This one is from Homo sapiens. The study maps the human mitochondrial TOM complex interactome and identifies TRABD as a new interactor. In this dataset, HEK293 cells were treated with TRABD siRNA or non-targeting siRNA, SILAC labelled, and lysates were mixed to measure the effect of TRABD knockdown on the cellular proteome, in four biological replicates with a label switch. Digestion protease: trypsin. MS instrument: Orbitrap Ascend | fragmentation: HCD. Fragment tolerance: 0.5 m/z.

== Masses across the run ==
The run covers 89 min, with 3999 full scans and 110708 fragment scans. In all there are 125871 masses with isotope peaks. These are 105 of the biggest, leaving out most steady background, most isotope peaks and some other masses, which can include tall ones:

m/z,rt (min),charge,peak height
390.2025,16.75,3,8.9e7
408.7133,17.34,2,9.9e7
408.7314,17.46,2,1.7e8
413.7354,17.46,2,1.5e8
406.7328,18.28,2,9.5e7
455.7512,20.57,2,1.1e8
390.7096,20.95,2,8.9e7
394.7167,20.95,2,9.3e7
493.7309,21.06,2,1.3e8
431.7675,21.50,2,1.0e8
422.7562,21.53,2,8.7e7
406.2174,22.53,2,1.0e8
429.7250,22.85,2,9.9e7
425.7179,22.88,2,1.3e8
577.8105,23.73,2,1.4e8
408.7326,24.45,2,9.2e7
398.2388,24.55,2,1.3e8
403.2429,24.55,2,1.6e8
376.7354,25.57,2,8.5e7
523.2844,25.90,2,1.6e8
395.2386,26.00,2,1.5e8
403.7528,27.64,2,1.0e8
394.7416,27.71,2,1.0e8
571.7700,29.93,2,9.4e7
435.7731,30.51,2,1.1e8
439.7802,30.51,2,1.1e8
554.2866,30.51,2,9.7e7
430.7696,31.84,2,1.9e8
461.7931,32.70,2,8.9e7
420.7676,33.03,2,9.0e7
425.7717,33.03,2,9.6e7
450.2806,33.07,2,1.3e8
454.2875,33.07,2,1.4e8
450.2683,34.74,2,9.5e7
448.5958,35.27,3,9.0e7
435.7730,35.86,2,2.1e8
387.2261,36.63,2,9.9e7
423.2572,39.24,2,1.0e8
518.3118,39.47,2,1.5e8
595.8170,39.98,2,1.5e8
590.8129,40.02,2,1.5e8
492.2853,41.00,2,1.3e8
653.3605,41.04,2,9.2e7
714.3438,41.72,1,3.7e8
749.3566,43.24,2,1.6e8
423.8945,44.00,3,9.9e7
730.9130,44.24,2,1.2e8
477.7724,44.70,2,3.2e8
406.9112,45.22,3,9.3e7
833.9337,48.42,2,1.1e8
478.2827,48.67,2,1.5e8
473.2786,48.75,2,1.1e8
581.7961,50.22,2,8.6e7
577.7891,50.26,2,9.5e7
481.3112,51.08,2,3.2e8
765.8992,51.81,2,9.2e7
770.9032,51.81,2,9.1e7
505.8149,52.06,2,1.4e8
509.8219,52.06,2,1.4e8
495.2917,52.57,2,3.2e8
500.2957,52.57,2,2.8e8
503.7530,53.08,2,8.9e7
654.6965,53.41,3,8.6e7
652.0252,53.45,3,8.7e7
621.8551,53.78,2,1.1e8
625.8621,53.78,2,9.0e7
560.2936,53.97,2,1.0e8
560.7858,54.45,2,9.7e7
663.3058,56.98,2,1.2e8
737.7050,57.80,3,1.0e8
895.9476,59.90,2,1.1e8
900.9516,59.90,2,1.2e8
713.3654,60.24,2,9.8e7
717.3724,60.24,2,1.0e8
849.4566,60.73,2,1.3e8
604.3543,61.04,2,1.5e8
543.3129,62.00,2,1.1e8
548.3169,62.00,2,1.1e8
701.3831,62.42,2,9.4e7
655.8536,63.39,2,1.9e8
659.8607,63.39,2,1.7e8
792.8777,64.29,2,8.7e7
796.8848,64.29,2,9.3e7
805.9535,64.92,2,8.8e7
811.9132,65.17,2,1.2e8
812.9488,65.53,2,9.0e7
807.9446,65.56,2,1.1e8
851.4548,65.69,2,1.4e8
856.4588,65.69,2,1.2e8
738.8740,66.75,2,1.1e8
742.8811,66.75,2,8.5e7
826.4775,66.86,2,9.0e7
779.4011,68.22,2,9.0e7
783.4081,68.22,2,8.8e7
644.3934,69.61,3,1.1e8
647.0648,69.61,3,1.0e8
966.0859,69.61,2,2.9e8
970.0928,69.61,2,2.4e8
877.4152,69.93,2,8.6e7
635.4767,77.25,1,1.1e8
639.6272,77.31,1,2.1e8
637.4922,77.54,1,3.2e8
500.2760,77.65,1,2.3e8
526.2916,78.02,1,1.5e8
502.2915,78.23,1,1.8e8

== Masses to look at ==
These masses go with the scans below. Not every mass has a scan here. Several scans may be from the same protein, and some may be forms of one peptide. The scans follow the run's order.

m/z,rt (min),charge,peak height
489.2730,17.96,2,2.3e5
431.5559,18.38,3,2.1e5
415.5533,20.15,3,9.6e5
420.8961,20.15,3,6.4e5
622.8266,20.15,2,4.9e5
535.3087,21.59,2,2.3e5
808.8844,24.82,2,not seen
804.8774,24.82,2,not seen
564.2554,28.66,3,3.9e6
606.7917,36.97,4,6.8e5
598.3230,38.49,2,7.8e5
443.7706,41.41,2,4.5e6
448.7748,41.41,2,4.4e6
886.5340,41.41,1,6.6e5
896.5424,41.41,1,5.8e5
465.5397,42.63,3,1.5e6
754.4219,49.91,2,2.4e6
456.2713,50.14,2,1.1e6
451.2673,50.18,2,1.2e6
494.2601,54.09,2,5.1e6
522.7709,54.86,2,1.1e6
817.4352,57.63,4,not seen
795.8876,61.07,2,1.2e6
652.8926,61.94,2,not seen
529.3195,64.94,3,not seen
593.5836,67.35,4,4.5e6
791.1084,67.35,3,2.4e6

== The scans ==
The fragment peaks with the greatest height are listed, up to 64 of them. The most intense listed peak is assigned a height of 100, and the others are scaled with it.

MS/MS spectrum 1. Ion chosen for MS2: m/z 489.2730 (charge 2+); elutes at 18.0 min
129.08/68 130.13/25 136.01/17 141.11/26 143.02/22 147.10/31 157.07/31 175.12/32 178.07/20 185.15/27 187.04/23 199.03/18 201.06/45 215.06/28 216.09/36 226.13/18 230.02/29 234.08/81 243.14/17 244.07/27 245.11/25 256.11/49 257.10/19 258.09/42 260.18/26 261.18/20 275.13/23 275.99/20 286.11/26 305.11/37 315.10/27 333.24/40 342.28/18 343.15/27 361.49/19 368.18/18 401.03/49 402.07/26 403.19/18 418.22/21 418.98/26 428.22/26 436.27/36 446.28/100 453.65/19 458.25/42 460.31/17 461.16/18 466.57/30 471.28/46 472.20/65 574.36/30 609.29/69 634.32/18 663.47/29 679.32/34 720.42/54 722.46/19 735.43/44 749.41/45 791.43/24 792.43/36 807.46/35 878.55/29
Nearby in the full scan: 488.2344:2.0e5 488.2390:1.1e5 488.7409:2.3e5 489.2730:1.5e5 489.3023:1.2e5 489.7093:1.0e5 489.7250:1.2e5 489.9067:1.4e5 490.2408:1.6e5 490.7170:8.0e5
Proposed sequence: AALLHGETR[+10.0083]
Certainty: 90%
Fragment matches: y1+ at 185.15 | y2+ at 286.11 | y4+ at 472.20 | y5+ at 609.29 | y5++ at 305.11 | y6+ at 722.46 | y7++ at 418.22 | b2+ at 143.02 | b3+ at 256.11

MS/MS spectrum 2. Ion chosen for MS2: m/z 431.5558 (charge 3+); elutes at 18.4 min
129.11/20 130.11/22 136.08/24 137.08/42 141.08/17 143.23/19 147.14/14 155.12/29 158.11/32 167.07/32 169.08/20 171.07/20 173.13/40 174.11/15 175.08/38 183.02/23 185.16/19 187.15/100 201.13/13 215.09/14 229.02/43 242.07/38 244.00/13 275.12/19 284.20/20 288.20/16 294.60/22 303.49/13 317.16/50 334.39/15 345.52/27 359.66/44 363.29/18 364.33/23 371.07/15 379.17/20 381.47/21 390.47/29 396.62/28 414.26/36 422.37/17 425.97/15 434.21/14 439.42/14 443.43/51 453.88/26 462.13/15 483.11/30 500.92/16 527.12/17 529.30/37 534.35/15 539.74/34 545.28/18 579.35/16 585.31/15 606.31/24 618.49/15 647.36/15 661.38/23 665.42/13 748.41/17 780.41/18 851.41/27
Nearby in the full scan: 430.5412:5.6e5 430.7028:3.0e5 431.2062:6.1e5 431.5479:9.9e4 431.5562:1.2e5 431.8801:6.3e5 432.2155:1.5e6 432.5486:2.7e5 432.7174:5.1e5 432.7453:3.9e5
Proposed sequence: TIINADK[+8.0142]DGDGR[+10.0083]
Certainty: 99%
Fragment matches: y1+ at 185.16 | y2+ at 242.07 | y4+ at 414.26 | y5+ at 529.30 | y6+ at 665.42 | y7+ at 780.41 | y8+ at 851.41 | y9++ at 483.11 | y10++ at 539.74 | b2+ at 215.09 | y1-H2O+ at 167.07 | a2+ at 187.15

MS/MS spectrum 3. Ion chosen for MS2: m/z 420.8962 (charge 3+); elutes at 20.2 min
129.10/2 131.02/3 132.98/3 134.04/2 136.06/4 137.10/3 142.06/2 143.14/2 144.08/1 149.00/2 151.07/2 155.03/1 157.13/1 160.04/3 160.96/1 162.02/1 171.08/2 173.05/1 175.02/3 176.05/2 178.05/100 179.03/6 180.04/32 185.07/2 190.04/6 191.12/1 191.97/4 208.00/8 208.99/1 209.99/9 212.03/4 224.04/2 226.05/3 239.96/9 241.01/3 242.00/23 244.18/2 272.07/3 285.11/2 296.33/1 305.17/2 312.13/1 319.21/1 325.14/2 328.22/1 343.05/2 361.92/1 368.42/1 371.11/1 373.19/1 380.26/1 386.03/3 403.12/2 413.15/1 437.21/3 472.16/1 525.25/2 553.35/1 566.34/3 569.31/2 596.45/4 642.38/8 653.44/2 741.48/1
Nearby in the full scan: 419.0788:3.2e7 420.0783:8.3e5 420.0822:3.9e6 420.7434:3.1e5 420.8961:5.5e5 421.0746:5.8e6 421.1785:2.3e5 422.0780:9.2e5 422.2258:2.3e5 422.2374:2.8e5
Proposed sequence: ADK[+8.0142]NEVAAEVAK[+8.0142]
Certainty: 65%
Other possibilities: something else (35%)
Fragment matches: y2+ at 226.05 | y3+ at 325.14 | y5+ at 525.25 | y6+ at 596.45 | b4+ at 437.21 | b5+ at 566.34 | y2-H2O+ at 208.00

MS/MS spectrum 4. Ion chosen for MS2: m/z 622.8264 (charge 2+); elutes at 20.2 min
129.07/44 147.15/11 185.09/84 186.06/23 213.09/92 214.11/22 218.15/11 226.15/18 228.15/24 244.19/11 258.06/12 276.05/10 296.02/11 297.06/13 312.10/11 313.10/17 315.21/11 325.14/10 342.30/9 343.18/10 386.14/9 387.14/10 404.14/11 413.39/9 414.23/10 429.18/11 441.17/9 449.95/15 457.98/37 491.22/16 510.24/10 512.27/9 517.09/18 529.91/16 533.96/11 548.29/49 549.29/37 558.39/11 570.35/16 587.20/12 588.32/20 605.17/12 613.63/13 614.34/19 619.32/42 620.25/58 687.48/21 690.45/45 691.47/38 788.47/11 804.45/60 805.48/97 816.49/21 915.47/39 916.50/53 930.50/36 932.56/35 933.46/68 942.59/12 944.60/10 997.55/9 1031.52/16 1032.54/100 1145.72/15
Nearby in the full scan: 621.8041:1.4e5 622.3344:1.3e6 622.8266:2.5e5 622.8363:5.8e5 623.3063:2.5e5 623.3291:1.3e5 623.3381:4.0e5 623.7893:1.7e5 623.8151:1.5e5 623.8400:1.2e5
Proposed sequence: ADKNEVAAEVAK
Certainty: 90%
Fragment matches: y1+ at 147.15 | y2+ at 218.15 | y5+ at 517.09 | y6+ at 588.32 | y7+ at 687.48 | y8+ at 816.49 | y9+ at 930.50 | y10++ at 529.91 | b3+ at 315.21 | b4+ at 429.18 | b5+ at 558.39 | y1-H2O+ at 129.07 | y6-H2O+ at 570.35 | b3-H2O+ at 297.06

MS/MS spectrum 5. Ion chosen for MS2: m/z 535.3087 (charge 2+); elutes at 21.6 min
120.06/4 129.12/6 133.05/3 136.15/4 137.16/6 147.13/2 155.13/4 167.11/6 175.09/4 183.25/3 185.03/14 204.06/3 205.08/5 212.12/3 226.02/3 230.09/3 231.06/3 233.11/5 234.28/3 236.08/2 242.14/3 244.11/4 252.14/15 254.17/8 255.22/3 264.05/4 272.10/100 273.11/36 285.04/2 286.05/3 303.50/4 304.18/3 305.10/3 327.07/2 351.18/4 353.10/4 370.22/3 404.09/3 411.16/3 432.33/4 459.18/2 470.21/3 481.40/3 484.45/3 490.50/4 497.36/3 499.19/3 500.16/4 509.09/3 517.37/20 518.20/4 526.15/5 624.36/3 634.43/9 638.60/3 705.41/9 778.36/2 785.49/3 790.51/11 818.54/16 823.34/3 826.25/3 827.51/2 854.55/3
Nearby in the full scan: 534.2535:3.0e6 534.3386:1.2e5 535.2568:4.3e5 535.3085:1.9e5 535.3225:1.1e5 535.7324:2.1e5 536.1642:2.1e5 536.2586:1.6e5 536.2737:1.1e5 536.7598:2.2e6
Proposed sequence: R[+10.0083]SPPADAIPK[+8.0142]
Certainty: 80%
Other possibilities: something else (20%)
Fragment matches: y1+ at 155.13 | y2+ at 252.14 | b2+ at 254.17 | b3+ at 351.18 | b6+ at 634.43 | b7+ at 705.41 | b8+ at 818.54 | y1-H2O+ at 137.16 | b2-H2O+ at 236.08 | a8+ at 790.51

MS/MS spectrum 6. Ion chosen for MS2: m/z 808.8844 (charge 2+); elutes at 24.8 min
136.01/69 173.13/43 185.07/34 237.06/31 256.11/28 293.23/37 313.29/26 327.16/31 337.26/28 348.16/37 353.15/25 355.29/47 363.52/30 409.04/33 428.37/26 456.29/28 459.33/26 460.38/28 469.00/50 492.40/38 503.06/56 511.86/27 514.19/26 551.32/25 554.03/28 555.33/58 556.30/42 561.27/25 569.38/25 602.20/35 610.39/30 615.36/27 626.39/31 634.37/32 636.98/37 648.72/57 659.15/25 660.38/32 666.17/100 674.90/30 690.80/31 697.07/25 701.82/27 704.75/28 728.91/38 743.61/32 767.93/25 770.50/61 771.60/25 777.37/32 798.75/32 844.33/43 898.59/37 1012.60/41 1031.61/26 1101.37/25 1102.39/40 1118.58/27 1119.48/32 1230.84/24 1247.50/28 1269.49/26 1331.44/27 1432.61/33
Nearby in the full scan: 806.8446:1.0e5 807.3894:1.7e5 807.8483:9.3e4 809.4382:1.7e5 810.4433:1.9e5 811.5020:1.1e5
Proposed sequence: ALYEQNQSDVNEAK[+8.0142]
Certainty: 99%
Fragment matches: y3+ at 355.29 | y7+ at 770.50 | y8+ at 898.59 | y9+ at 1012.60 | y11+ at 1269.49 | y12+ at 1432.61 | b2+ at 185.07 | b3+ at 348.16 | y3-H2O+ at 337.26 | y5-NH3+ at 551.32 | b4-H2O+ at 459.33 | b9-H2O+ at 1031.61 | immonium Y at 136.01 | y7+ M+1 at 771.60

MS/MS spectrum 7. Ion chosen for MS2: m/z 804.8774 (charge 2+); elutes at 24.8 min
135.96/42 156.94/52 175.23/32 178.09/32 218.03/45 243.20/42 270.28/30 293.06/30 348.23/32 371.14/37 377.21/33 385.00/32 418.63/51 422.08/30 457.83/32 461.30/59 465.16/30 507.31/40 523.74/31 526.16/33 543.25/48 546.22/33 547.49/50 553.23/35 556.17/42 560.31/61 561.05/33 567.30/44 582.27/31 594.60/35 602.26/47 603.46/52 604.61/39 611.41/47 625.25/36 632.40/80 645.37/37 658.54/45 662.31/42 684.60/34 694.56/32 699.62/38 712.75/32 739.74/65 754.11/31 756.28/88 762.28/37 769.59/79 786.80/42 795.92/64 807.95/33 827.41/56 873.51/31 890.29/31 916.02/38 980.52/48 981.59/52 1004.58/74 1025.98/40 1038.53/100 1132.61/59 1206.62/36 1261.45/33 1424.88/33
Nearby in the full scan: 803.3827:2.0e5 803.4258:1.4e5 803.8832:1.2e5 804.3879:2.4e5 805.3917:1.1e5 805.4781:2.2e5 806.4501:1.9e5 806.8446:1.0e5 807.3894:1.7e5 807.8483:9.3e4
Relative to scan 6, the neutral mass is about 8.01 Da lighter. Shared peaks include that scan's b3+. Moved by the same mass: scan 6's y7+ to 762.28, y9+ to 1004.58, y12+ to 1424.88.
Proposed sequence: ALYEQNQSDVNEAK
Certainty: 99%
Fragment matches: y4+ at 461.30 | y5+ at 560.31 | y7+ at 762.28 | y9+ at 1004.58 | y10+ at 1132.61 | y12+ at 1424.88 | y13++ at 769.59 | b3+ at 348.23 | precursor-H2O++ at 795.92

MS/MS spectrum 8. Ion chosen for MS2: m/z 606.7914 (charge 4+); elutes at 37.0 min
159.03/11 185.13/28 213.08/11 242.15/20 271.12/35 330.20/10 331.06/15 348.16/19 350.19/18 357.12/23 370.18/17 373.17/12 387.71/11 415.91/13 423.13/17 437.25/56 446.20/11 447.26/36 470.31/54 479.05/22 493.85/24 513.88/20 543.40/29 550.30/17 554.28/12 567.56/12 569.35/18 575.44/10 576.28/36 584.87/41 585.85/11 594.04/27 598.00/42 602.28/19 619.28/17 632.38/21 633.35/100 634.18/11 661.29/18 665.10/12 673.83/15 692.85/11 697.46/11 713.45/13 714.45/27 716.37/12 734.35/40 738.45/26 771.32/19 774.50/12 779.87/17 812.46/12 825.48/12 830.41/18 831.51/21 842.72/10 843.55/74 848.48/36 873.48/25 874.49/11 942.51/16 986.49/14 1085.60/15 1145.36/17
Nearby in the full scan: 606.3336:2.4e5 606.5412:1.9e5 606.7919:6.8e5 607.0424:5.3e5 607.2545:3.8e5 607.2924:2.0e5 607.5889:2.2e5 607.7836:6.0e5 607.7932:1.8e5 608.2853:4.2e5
Proposed sequence: VLHEAEGHIVTC[+57.0215]ETNTGEVYR[+10.0083]
Certainty: 99%
Fragment matches: y1+ at 185.13 | y2+ at 348.16 | y3+ at 447.26 | y4+ at 576.28 | y5+ at 633.35 | y6+ at 734.35 | y7+ at 848.48 | b2+ at 213.08 | b3+ at 350.19 | b5+ at 550.30 | b8++ at 437.25 | b9+ at 986.49 | b9++ at 493.85 | b10+ at 1085.60 | b10++ at 543.40 | b11++ at 594.04 | b12++ at 673.83 | b13++ at 738.45 | b16+++ at 598.00 | y2-H2O+ at 330.20 | y6-H2O+ at 716.37 | y7-H2O+ at 830.41 | b11-H2O++ at 584.87 | b14-H2O++ at 779.87 | b6-H2O+ or y11-H2O++ at 661.29 | b8+ or y15++ at 873.48 | precursor-H2O++++ at 602.28 | y5+ M+1 at 634.18

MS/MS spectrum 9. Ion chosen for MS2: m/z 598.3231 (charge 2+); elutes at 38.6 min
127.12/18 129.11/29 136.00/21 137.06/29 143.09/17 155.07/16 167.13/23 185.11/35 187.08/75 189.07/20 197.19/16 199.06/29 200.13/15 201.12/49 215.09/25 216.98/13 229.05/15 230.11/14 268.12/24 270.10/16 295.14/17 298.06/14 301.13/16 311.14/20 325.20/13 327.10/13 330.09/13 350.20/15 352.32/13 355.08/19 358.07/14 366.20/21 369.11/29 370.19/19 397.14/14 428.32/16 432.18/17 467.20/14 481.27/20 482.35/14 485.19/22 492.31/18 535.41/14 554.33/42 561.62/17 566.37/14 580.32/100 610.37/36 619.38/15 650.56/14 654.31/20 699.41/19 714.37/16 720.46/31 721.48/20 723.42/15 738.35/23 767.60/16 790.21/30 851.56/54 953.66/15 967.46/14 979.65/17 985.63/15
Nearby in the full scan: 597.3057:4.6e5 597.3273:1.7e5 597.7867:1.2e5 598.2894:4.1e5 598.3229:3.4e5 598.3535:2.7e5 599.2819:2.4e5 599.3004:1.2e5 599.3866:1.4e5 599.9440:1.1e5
Proposed sequence: DTQLQQIVDK[+8.0142]
Certainty: 99%
Fragment matches: y1+ at 155.07 | y2+ at 270.10 | y3+ at 369.11 | y5+ at 610.37 | y6+ at 738.35 | y7+ at 851.56 | y8+ at 979.65 | b2+ at 216.98 | b6+ at 714.37 | y1-H2O+ at 137.06 | b2-H2O+ at 199.06 | b3-H2O+ at 327.10 | a2+ at 189.07

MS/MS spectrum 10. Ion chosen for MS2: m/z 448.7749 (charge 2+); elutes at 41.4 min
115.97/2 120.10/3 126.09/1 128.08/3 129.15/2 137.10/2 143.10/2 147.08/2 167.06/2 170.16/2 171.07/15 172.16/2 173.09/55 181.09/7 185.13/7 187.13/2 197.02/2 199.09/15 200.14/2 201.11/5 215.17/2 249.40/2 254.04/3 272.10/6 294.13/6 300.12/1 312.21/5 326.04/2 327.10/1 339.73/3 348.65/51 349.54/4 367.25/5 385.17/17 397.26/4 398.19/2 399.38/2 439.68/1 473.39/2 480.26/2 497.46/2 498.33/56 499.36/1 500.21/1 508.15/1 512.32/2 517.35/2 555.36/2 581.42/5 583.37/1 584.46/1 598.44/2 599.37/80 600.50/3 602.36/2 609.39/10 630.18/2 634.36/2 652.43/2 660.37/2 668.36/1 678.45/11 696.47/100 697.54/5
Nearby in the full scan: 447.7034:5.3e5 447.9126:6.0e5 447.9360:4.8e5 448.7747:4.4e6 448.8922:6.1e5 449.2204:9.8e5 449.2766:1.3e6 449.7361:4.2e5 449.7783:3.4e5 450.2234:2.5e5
Proposed sequence: SIPTLISR[+10.0083]
Certainty: 99%
Fragment matches: y1+ at 185.13 | y2+ at 272.10 | y3+ at 385.17 | y4+ at 498.33 | y5+ at 599.37 | y6+ at 696.47 | y6++ at 348.65 | b2+ at 201.11 | y3-H2O+ at 367.25 | y4-H2O+ at 480.26 | y5-H2O+ at 581.42 | y6-H2O+ at 678.45 | a2+ at 173.09 | y4+ M+1 at 499.36 | y5+ M+1 at 600.50 | y6+ M+1 at 697.54

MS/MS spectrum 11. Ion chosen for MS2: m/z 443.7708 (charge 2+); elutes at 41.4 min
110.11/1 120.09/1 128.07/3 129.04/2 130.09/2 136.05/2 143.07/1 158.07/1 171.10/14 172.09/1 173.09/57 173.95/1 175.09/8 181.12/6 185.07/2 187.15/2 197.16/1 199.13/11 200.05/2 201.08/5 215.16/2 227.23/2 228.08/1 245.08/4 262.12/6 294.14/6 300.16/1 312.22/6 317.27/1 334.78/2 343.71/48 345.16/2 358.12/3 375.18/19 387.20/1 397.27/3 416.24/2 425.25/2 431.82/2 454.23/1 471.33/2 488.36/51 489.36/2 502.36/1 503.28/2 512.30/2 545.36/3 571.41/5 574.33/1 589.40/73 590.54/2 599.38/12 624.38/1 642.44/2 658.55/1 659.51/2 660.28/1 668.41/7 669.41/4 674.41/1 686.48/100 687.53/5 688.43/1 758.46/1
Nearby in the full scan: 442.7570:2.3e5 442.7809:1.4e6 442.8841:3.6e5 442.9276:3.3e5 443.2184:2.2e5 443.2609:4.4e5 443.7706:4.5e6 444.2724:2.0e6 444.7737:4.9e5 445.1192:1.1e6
Relative to scan 10, this peptide measures about 10.01 Da lighter. The peaks in common include that scan's b2+. Shifted by that mass: that scan's y1+ to 175.09, y2+ to 262.12, y3+ to 375.18, y4+ to 488.36, y5+ to 589.40.
Proposed sequence: SIPTLISR
Certainty: 99%
Fragment matches: y1+ at 175.09 | y2+ at 262.12 | y3+ at 375.18 | y4+ at 488.36 | y5+ at 589.40 | y6+ at 686.48 | y6++ at 343.71 | b2+ at 201.08 | y2-NH3+ at 245.08 | y3-NH3+ at 358.12 | y5-H2O+ at 571.41 | y6-H2O+ at 668.41 | a2+ at 173.09 | y4+ M+1 at 489.36 | y5+ M+1 at 590.54 | y6+ M+1 at 687.53

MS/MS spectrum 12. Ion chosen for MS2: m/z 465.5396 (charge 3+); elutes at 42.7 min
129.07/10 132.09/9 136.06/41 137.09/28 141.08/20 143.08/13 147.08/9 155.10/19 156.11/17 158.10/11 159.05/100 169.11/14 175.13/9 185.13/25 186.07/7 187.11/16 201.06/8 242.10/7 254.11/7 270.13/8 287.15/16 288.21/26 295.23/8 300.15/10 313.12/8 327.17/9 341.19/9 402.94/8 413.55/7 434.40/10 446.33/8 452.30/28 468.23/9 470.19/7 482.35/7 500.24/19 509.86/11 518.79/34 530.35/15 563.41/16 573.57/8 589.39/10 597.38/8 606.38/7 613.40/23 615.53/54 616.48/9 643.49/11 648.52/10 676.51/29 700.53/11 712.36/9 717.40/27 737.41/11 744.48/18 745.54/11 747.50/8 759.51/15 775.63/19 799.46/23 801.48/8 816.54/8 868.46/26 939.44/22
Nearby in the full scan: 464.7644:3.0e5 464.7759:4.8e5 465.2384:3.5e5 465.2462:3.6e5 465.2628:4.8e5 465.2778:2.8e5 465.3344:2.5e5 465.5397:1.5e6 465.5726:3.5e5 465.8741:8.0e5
Proposed sequence: DGWPAMC[+57.0215]IHGDK[+8.0142]
Certainty: 99%
Fragment matches: y1+ at 155.10 | y2+ at 270.13 | y2++ at 136.06 | y3+ at 327.17 | y6+ at 737.41 | y7+ at 868.46 | y8+ at 939.44 | y8++ at 470.19 | y9++ at 518.79 | b10++ at 563.41 | y4-H2O+ at 446.33 | b3-H2O+ at 341.19 | immonium W at 159.05

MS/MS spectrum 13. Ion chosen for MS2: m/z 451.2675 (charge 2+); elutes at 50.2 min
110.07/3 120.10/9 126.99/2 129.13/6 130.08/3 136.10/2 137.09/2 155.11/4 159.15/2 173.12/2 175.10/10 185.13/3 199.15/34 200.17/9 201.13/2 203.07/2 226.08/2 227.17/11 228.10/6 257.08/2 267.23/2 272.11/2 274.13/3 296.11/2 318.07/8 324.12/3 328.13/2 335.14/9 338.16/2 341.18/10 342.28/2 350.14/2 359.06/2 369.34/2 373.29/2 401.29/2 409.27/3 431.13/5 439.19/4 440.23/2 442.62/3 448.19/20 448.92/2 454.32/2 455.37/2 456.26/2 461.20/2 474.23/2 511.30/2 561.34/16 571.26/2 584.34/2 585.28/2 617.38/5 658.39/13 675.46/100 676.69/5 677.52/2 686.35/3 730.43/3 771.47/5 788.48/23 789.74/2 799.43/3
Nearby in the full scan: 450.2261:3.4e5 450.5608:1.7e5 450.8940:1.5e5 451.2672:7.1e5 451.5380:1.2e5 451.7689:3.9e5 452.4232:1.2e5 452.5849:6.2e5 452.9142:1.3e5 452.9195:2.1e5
Proposed sequence: LLNLLC[+57.0215]R
Certainty: 99%
Fragment matches: y1+ at 175.10 | y2+ at 335.14 | y3+ at 448.19 | y4+ at 561.34 | y5+ at 675.46 | y6+ at 788.48 | b2+ at 227.17 | b3+ at 341.18 | b4+ at 454.32 | y2-NH3+ at 318.07 | y3-NH3+ at 431.13 | y5-NH3+ at 658.39 | y6-NH3+ at 771.47 | b3-NH3+ at 324.12 | a2+ at 199.15

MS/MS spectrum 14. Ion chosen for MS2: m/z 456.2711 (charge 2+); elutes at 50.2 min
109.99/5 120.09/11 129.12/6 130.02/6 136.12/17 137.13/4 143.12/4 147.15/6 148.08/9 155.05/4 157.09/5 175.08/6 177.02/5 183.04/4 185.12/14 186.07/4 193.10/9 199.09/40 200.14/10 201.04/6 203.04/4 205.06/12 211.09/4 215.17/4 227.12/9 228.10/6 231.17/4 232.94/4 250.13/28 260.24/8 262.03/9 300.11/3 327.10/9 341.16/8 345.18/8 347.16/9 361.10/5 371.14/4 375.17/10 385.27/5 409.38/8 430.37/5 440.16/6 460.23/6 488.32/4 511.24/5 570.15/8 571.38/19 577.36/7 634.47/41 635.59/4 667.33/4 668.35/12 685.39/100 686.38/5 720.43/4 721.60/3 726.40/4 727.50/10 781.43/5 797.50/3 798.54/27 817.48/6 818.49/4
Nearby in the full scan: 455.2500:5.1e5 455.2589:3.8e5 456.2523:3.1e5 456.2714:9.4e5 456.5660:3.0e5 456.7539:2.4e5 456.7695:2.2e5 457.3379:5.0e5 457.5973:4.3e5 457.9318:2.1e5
Against scan 13, the neutral mass is about 10.01 Da heavier. Recurring here: scan 13's b2+ and b3+. Shifted by that mass: that scan's y1+ to 185.12, y2+ to 345.18, y4+ to 571.38, y5+ to 685.39, y6+ to 798.54.
Proposed sequence: LLNLLC[+57.0215]R[+10.0083]
Certainty: 90%
Other possibilities: LLNLSHSK (10%)
Fragment matches (best match): y1+ at 185.12 | y2+ at 345.18 | y4+ at 571.38 | y5+ at 685.39 | y6+ at 798.54 | b2+ at 227.12 | b3+ at 341.16 | b6+ at 727.50 | y2-H2O+ at 327.10 | y5-NH3+ at 668.35 | y6-NH3+ at 781.43 | a2+ at 199.09 | y5+ M+1 at 686.38

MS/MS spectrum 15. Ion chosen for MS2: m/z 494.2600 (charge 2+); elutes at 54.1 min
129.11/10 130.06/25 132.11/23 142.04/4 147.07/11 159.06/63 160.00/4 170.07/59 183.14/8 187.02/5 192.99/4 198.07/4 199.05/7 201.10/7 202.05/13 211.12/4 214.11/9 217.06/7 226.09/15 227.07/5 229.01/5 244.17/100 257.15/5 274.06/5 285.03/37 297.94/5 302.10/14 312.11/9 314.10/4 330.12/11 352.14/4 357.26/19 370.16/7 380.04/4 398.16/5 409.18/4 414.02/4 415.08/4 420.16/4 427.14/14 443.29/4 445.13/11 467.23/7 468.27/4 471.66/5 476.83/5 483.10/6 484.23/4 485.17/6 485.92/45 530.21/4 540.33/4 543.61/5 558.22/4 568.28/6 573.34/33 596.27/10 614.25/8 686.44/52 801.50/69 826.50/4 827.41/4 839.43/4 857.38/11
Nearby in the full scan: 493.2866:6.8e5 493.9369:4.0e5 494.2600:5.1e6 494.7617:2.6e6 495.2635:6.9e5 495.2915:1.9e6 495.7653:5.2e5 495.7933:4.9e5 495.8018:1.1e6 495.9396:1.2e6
Proposed sequence: WDLSELPK
Certainty: 99%
Fragment matches: y1+ at 147.07 | y2+ at 244.17 | y3+ at 357.26 | y5+ at 573.34 | y6+ at 686.44 | y7+ at 801.50 | b2+ at 302.10 | y1-H2O+ at 129.11 | y1-NH3+ at 130.06 | y2-H2O+ at 226.09 | a2+ at 274.06

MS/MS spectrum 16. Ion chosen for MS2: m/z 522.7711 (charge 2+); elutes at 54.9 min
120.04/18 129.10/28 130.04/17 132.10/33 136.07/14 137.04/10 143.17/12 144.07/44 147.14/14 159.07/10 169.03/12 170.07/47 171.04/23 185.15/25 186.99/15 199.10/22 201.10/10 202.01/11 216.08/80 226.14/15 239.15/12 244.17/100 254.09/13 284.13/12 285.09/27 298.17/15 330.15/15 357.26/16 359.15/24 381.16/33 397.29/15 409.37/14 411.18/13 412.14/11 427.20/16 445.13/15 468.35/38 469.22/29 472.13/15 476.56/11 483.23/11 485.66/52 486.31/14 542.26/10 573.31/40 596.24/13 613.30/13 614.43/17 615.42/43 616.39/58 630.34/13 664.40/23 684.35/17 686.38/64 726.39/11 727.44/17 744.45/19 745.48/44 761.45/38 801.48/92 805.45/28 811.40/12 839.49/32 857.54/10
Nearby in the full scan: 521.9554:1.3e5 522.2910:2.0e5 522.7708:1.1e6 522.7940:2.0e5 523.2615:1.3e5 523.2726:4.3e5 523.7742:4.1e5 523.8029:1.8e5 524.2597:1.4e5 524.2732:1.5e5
Against scan 15, this peptide measures about 57.02 Da heavier. Shared peaks include scan 15's y1+, y3+, y5+, y6+ and y7+. Moved by the same mass: that scan's b2+ to 359.15.
Proposed sequence: [+57.0215]-WDLSELPK
Certainty: 70%
Other possibilities: something else (30%)
Fragment matches: y1+ at 147.14 | y3+ at 357.26 | y4+ at 486.31 | y5+ at 573.31 | y6+ at 686.38 | y7+ at 801.48 | b2+ at 359.15 | b3+ at 472.13 | y1-H2O+ at 129.10 | y2-H2O+ at 226.14 | a1+ at 216.08 | y2+ or b1+ at 244.17 | immonium W at 159.07

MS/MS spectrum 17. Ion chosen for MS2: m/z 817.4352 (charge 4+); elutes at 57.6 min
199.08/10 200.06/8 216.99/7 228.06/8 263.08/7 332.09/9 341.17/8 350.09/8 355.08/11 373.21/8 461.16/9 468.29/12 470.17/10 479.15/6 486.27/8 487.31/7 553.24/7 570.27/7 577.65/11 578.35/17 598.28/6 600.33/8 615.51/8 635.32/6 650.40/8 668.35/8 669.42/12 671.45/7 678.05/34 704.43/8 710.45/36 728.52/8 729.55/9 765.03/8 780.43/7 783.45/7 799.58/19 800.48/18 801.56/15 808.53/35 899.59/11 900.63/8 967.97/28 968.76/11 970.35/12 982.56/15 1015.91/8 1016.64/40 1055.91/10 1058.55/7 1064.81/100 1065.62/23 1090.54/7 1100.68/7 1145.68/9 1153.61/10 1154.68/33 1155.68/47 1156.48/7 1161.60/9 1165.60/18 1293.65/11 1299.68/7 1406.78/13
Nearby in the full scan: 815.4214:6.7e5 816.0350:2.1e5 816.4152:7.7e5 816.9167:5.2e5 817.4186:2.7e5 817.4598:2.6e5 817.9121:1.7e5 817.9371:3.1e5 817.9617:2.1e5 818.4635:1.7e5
Proposed sequence: ESAAPAAAPTAEAPPPSVVTR[+10.0083]PEPQALPSPAIR[+10.0083]
Certainty: 90%
Fragment matches: y5+ at 553.24 | y6+ at 650.40 | y18++ at 967.97 | y19++ at 1016.64 | y19+++ at 678.05 | y20++ at 1064.81 | y20+++ at 710.45 | y21++ at 1100.68 | y22++ at 1165.60 | y25++ at 1299.68 | y29+++ at 970.35 | b2+ at 216.99 | b7+ at 598.28 | b8+ at 669.42 | b18++ at 808.53 | b2-H2O+ at 199.08 | b4-H2O+ at 341.17 | b18-H2O++ at 799.58 | b20-H2O++ at 899.59 | b21-H2O++ at 982.56

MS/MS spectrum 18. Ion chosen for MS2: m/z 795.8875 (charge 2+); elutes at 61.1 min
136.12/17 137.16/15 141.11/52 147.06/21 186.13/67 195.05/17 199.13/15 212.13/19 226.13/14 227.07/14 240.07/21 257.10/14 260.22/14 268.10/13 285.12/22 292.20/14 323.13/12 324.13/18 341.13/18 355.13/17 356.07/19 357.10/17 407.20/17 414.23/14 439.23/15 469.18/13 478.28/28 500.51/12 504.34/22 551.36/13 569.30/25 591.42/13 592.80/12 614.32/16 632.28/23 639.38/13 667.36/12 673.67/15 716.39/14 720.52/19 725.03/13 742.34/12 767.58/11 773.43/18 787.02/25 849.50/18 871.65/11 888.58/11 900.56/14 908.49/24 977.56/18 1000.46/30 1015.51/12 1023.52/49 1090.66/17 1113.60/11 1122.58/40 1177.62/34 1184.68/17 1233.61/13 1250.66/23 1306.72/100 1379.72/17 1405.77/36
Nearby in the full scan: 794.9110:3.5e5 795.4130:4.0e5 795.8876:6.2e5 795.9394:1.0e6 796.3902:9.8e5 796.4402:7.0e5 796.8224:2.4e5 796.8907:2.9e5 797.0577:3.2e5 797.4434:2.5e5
Proposed sequence: NPEQVDLYQFMAK[+8.0142]
Certainty: 99%
Fragment matches: y2+ at 226.13 | y4+ at 504.34 | y5+ at 632.28 | y7+ at 908.49 | y8+ at 1023.52 | y9+ at 1122.58 | y10+ at 1250.66 | y11+ at 1379.72 | b2+ at 212.13 | b3+ at 341.13 | b4+ at 469.18 | y5-H2O+ at 614.32 | y10-NH3+ at 1233.61 | b2-NH3+ at 195.05 | b3-H2O+ at 323.13 | b3-NH3+ at 324.13 | b5-NH3+ at 551.36 | precursor-H2O++ at 787.02 | immonium Y at 136.12

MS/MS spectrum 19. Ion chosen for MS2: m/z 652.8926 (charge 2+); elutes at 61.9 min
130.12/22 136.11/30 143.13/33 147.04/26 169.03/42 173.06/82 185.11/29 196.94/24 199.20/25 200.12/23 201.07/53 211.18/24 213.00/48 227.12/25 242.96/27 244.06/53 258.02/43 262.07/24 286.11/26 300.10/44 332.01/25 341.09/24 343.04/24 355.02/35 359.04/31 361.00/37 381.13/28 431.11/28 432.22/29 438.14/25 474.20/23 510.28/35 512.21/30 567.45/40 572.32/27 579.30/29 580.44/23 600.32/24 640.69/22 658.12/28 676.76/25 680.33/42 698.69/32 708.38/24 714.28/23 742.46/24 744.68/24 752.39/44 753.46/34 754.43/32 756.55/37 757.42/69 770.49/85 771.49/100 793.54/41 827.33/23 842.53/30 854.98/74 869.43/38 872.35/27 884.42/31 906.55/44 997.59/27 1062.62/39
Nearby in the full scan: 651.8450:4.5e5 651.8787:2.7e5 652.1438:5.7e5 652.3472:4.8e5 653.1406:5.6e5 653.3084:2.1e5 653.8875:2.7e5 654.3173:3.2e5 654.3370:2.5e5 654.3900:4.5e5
Proposed sequence: IEGVLLLGEPVR[+10.0083]
Certainty: 90%
Fragment matches: y1+ at 185.11 | y4+ at 510.28 | y5+ at 567.45 | y6+ at 680.33 | y7+ at 793.54 | y8+ at 906.55 | y10+ at 1062.62 | b3+ at 300.10 | b5+ at 512.21 | b4-H2O+ or y3+ at 381.13

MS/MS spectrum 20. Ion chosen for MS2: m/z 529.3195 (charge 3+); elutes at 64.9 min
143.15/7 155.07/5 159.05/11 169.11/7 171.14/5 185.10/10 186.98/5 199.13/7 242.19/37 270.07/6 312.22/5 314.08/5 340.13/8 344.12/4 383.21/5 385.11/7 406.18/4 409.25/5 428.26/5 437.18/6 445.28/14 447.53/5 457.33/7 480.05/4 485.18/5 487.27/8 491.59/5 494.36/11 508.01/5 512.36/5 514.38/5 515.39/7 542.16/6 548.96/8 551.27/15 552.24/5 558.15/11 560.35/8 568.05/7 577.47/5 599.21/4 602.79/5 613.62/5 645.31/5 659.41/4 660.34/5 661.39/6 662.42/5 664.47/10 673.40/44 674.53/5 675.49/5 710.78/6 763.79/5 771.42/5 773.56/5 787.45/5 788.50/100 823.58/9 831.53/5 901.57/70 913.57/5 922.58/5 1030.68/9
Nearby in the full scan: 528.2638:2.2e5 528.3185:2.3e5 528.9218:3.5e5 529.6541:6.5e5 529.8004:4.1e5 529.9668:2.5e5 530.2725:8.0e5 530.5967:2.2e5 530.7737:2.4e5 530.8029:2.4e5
Proposed sequence: MK[+8.0142]PLVVFVLGGPGAGK[+8.0142]
Certainty: 85%
Other possibilities: something else (15%)
Fragment matches: y6+ at 494.36 | y7+ at 551.27 | y8+ at 664.47 | b5+ at 577.47 | b7+ at 823.58 | b8+ at 922.58 | b5-NH3+ at 560.35 | y7+ M+1 at 552.24

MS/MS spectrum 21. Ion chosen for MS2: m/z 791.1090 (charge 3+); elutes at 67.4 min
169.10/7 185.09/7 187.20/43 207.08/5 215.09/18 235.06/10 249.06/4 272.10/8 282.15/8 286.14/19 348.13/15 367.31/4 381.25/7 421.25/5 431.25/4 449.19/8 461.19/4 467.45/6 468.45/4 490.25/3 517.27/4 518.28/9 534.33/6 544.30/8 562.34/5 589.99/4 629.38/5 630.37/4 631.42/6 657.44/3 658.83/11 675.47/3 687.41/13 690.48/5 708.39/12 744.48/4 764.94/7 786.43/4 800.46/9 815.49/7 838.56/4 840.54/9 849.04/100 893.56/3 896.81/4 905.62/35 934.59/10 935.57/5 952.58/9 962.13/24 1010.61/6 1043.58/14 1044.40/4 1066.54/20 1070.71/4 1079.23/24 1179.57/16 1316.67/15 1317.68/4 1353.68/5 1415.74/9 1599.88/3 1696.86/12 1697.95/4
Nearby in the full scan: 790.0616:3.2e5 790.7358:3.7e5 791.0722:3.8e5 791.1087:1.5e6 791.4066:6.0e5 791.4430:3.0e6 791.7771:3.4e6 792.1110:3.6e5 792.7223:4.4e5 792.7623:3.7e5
Proposed sequence: TLAYLLPAIVHINHQPYLER[+10.0083]
Certainty: 99%
Fragment matches: y1+ at 185.09 | y5+ at 687.41 | y7+ at 952.58 | y8+ at 1066.54 | y9+ at 1179.57 | y10+ at 1316.67 | y10++ at 658.83 | y11+ at 1415.74 | y11++ at 708.39 | y12++ at 764.94 | y13+ at 1599.88 | y13++ at 800.46 | y14+ at 1696.86 | y14++ at 849.04 | y15++ at 905.62 | y16++ at 962.13 | y17++ at 1043.58 | y18++ at 1079.23 | b2+ at 215.09 | b3+ at 286.14 | b4+ at 449.19 | b5+ at 562.34 | b6+ at 675.47 | b4-H2O+ at 431.25 | b5-H2O+ at 544.30 | b6-H2O+ at 657.44 | a2+ at 187.20 | a4+ at 421.25 | a7+ at 744.48 | y10+ M+1 at 1317.68 | y14+ M+1 at 1697.95

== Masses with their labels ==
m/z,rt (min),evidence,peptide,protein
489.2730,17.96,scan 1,AALLHGETR[+10.0083],RPP30
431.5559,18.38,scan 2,TIINADK[+8.0142]DGDGR[+10.0083],PPP3R1
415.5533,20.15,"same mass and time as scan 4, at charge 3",ADKNEVAAEVAK,MARS1
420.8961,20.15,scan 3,ADK[+8.0142]NEVAAEVAK[+8.0142] (uncertain),"MARS1, if the peptide is right"
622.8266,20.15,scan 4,ADKNEVAAEVAK,MARS1
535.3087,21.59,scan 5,R[+10.0083]SPPADAIPK[+8.0142] (uncertain),"RCC1, if the peptide is right"
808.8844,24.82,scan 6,ALYEQNQSDVNEAK[+8.0142],GINS1
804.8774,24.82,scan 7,ALYEQNQSDVNEAK,GINS1
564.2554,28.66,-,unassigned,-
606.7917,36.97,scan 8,VLHEAEGHIVTC[+57.0215]ETNTGEVYR[+10.0083],SNRPD3
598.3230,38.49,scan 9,DTQLQQIVDK[+8.0142],PPP3R1
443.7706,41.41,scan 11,SIPTLISR,RCC1
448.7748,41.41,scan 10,SIPTLISR[+10.0083],RCC1
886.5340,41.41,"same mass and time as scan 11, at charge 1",SIPTLISR,RCC1
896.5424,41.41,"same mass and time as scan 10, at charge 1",SIPTLISR[+10.0083],RCC1
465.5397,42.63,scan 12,DGWPAMC[+57.0215]IHGDK[+8.0142],DDX17
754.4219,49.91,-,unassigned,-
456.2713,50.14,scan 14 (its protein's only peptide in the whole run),LLNLLC[+57.0215]R[+10.0083],AAR2 (rests on one peptide)
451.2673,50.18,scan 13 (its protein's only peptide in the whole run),LLNLLC[+57.0215]R,AAR2 (rests on one peptide)
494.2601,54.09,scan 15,WDLSELPK,DDX17
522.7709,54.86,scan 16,[+57.0215]-WDLSELPK (uncertain),"DDX17, if the peptide is right"
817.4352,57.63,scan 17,ESAAPAAAPTAEAPPPSVVTR[+10.0083]PEPQALPSPAIR[+10.0083],DDX17
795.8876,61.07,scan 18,NPEQVDLYQFMAK[+8.0142],MARS1
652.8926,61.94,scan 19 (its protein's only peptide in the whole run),IEGVLLLGEPVR[+10.0083],HDHD5 (rests on one peptide)
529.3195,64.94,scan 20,MK[+8.0142]PLVVFVLGGPGAGK[+8.0142],CMPK1
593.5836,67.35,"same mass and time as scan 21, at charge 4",TLAYLLPAIVHINHQPYLER[+10.0083],DDX17
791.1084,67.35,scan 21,TLAYLLPAIVHINHQPYLER[+10.0083],DDX17

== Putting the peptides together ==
- Scans 2 and 9: 2 peptides of Calcineurin subunit B type 1 (PPP3R1, P63098). These scans cover residues 126-147 of its 170 residues.
- Scans 4 and 18: 2 peptides of Methionine--tRNA ligase, cytoplasmic (MARS1, P56192). These scans cover residues 542-554 and 864-875 of its 900 residues. Scan 3 may belong here too.
- Scans 12, 15, 17 and 21: 4 peptides of Probable ATP-dependent RNA helicase DDX17 (DDX17, Q92841). These scans cover residues 36-68, 122-129, 222-241 and 441-452 of its 729 residues. Scan 16 may belong here too.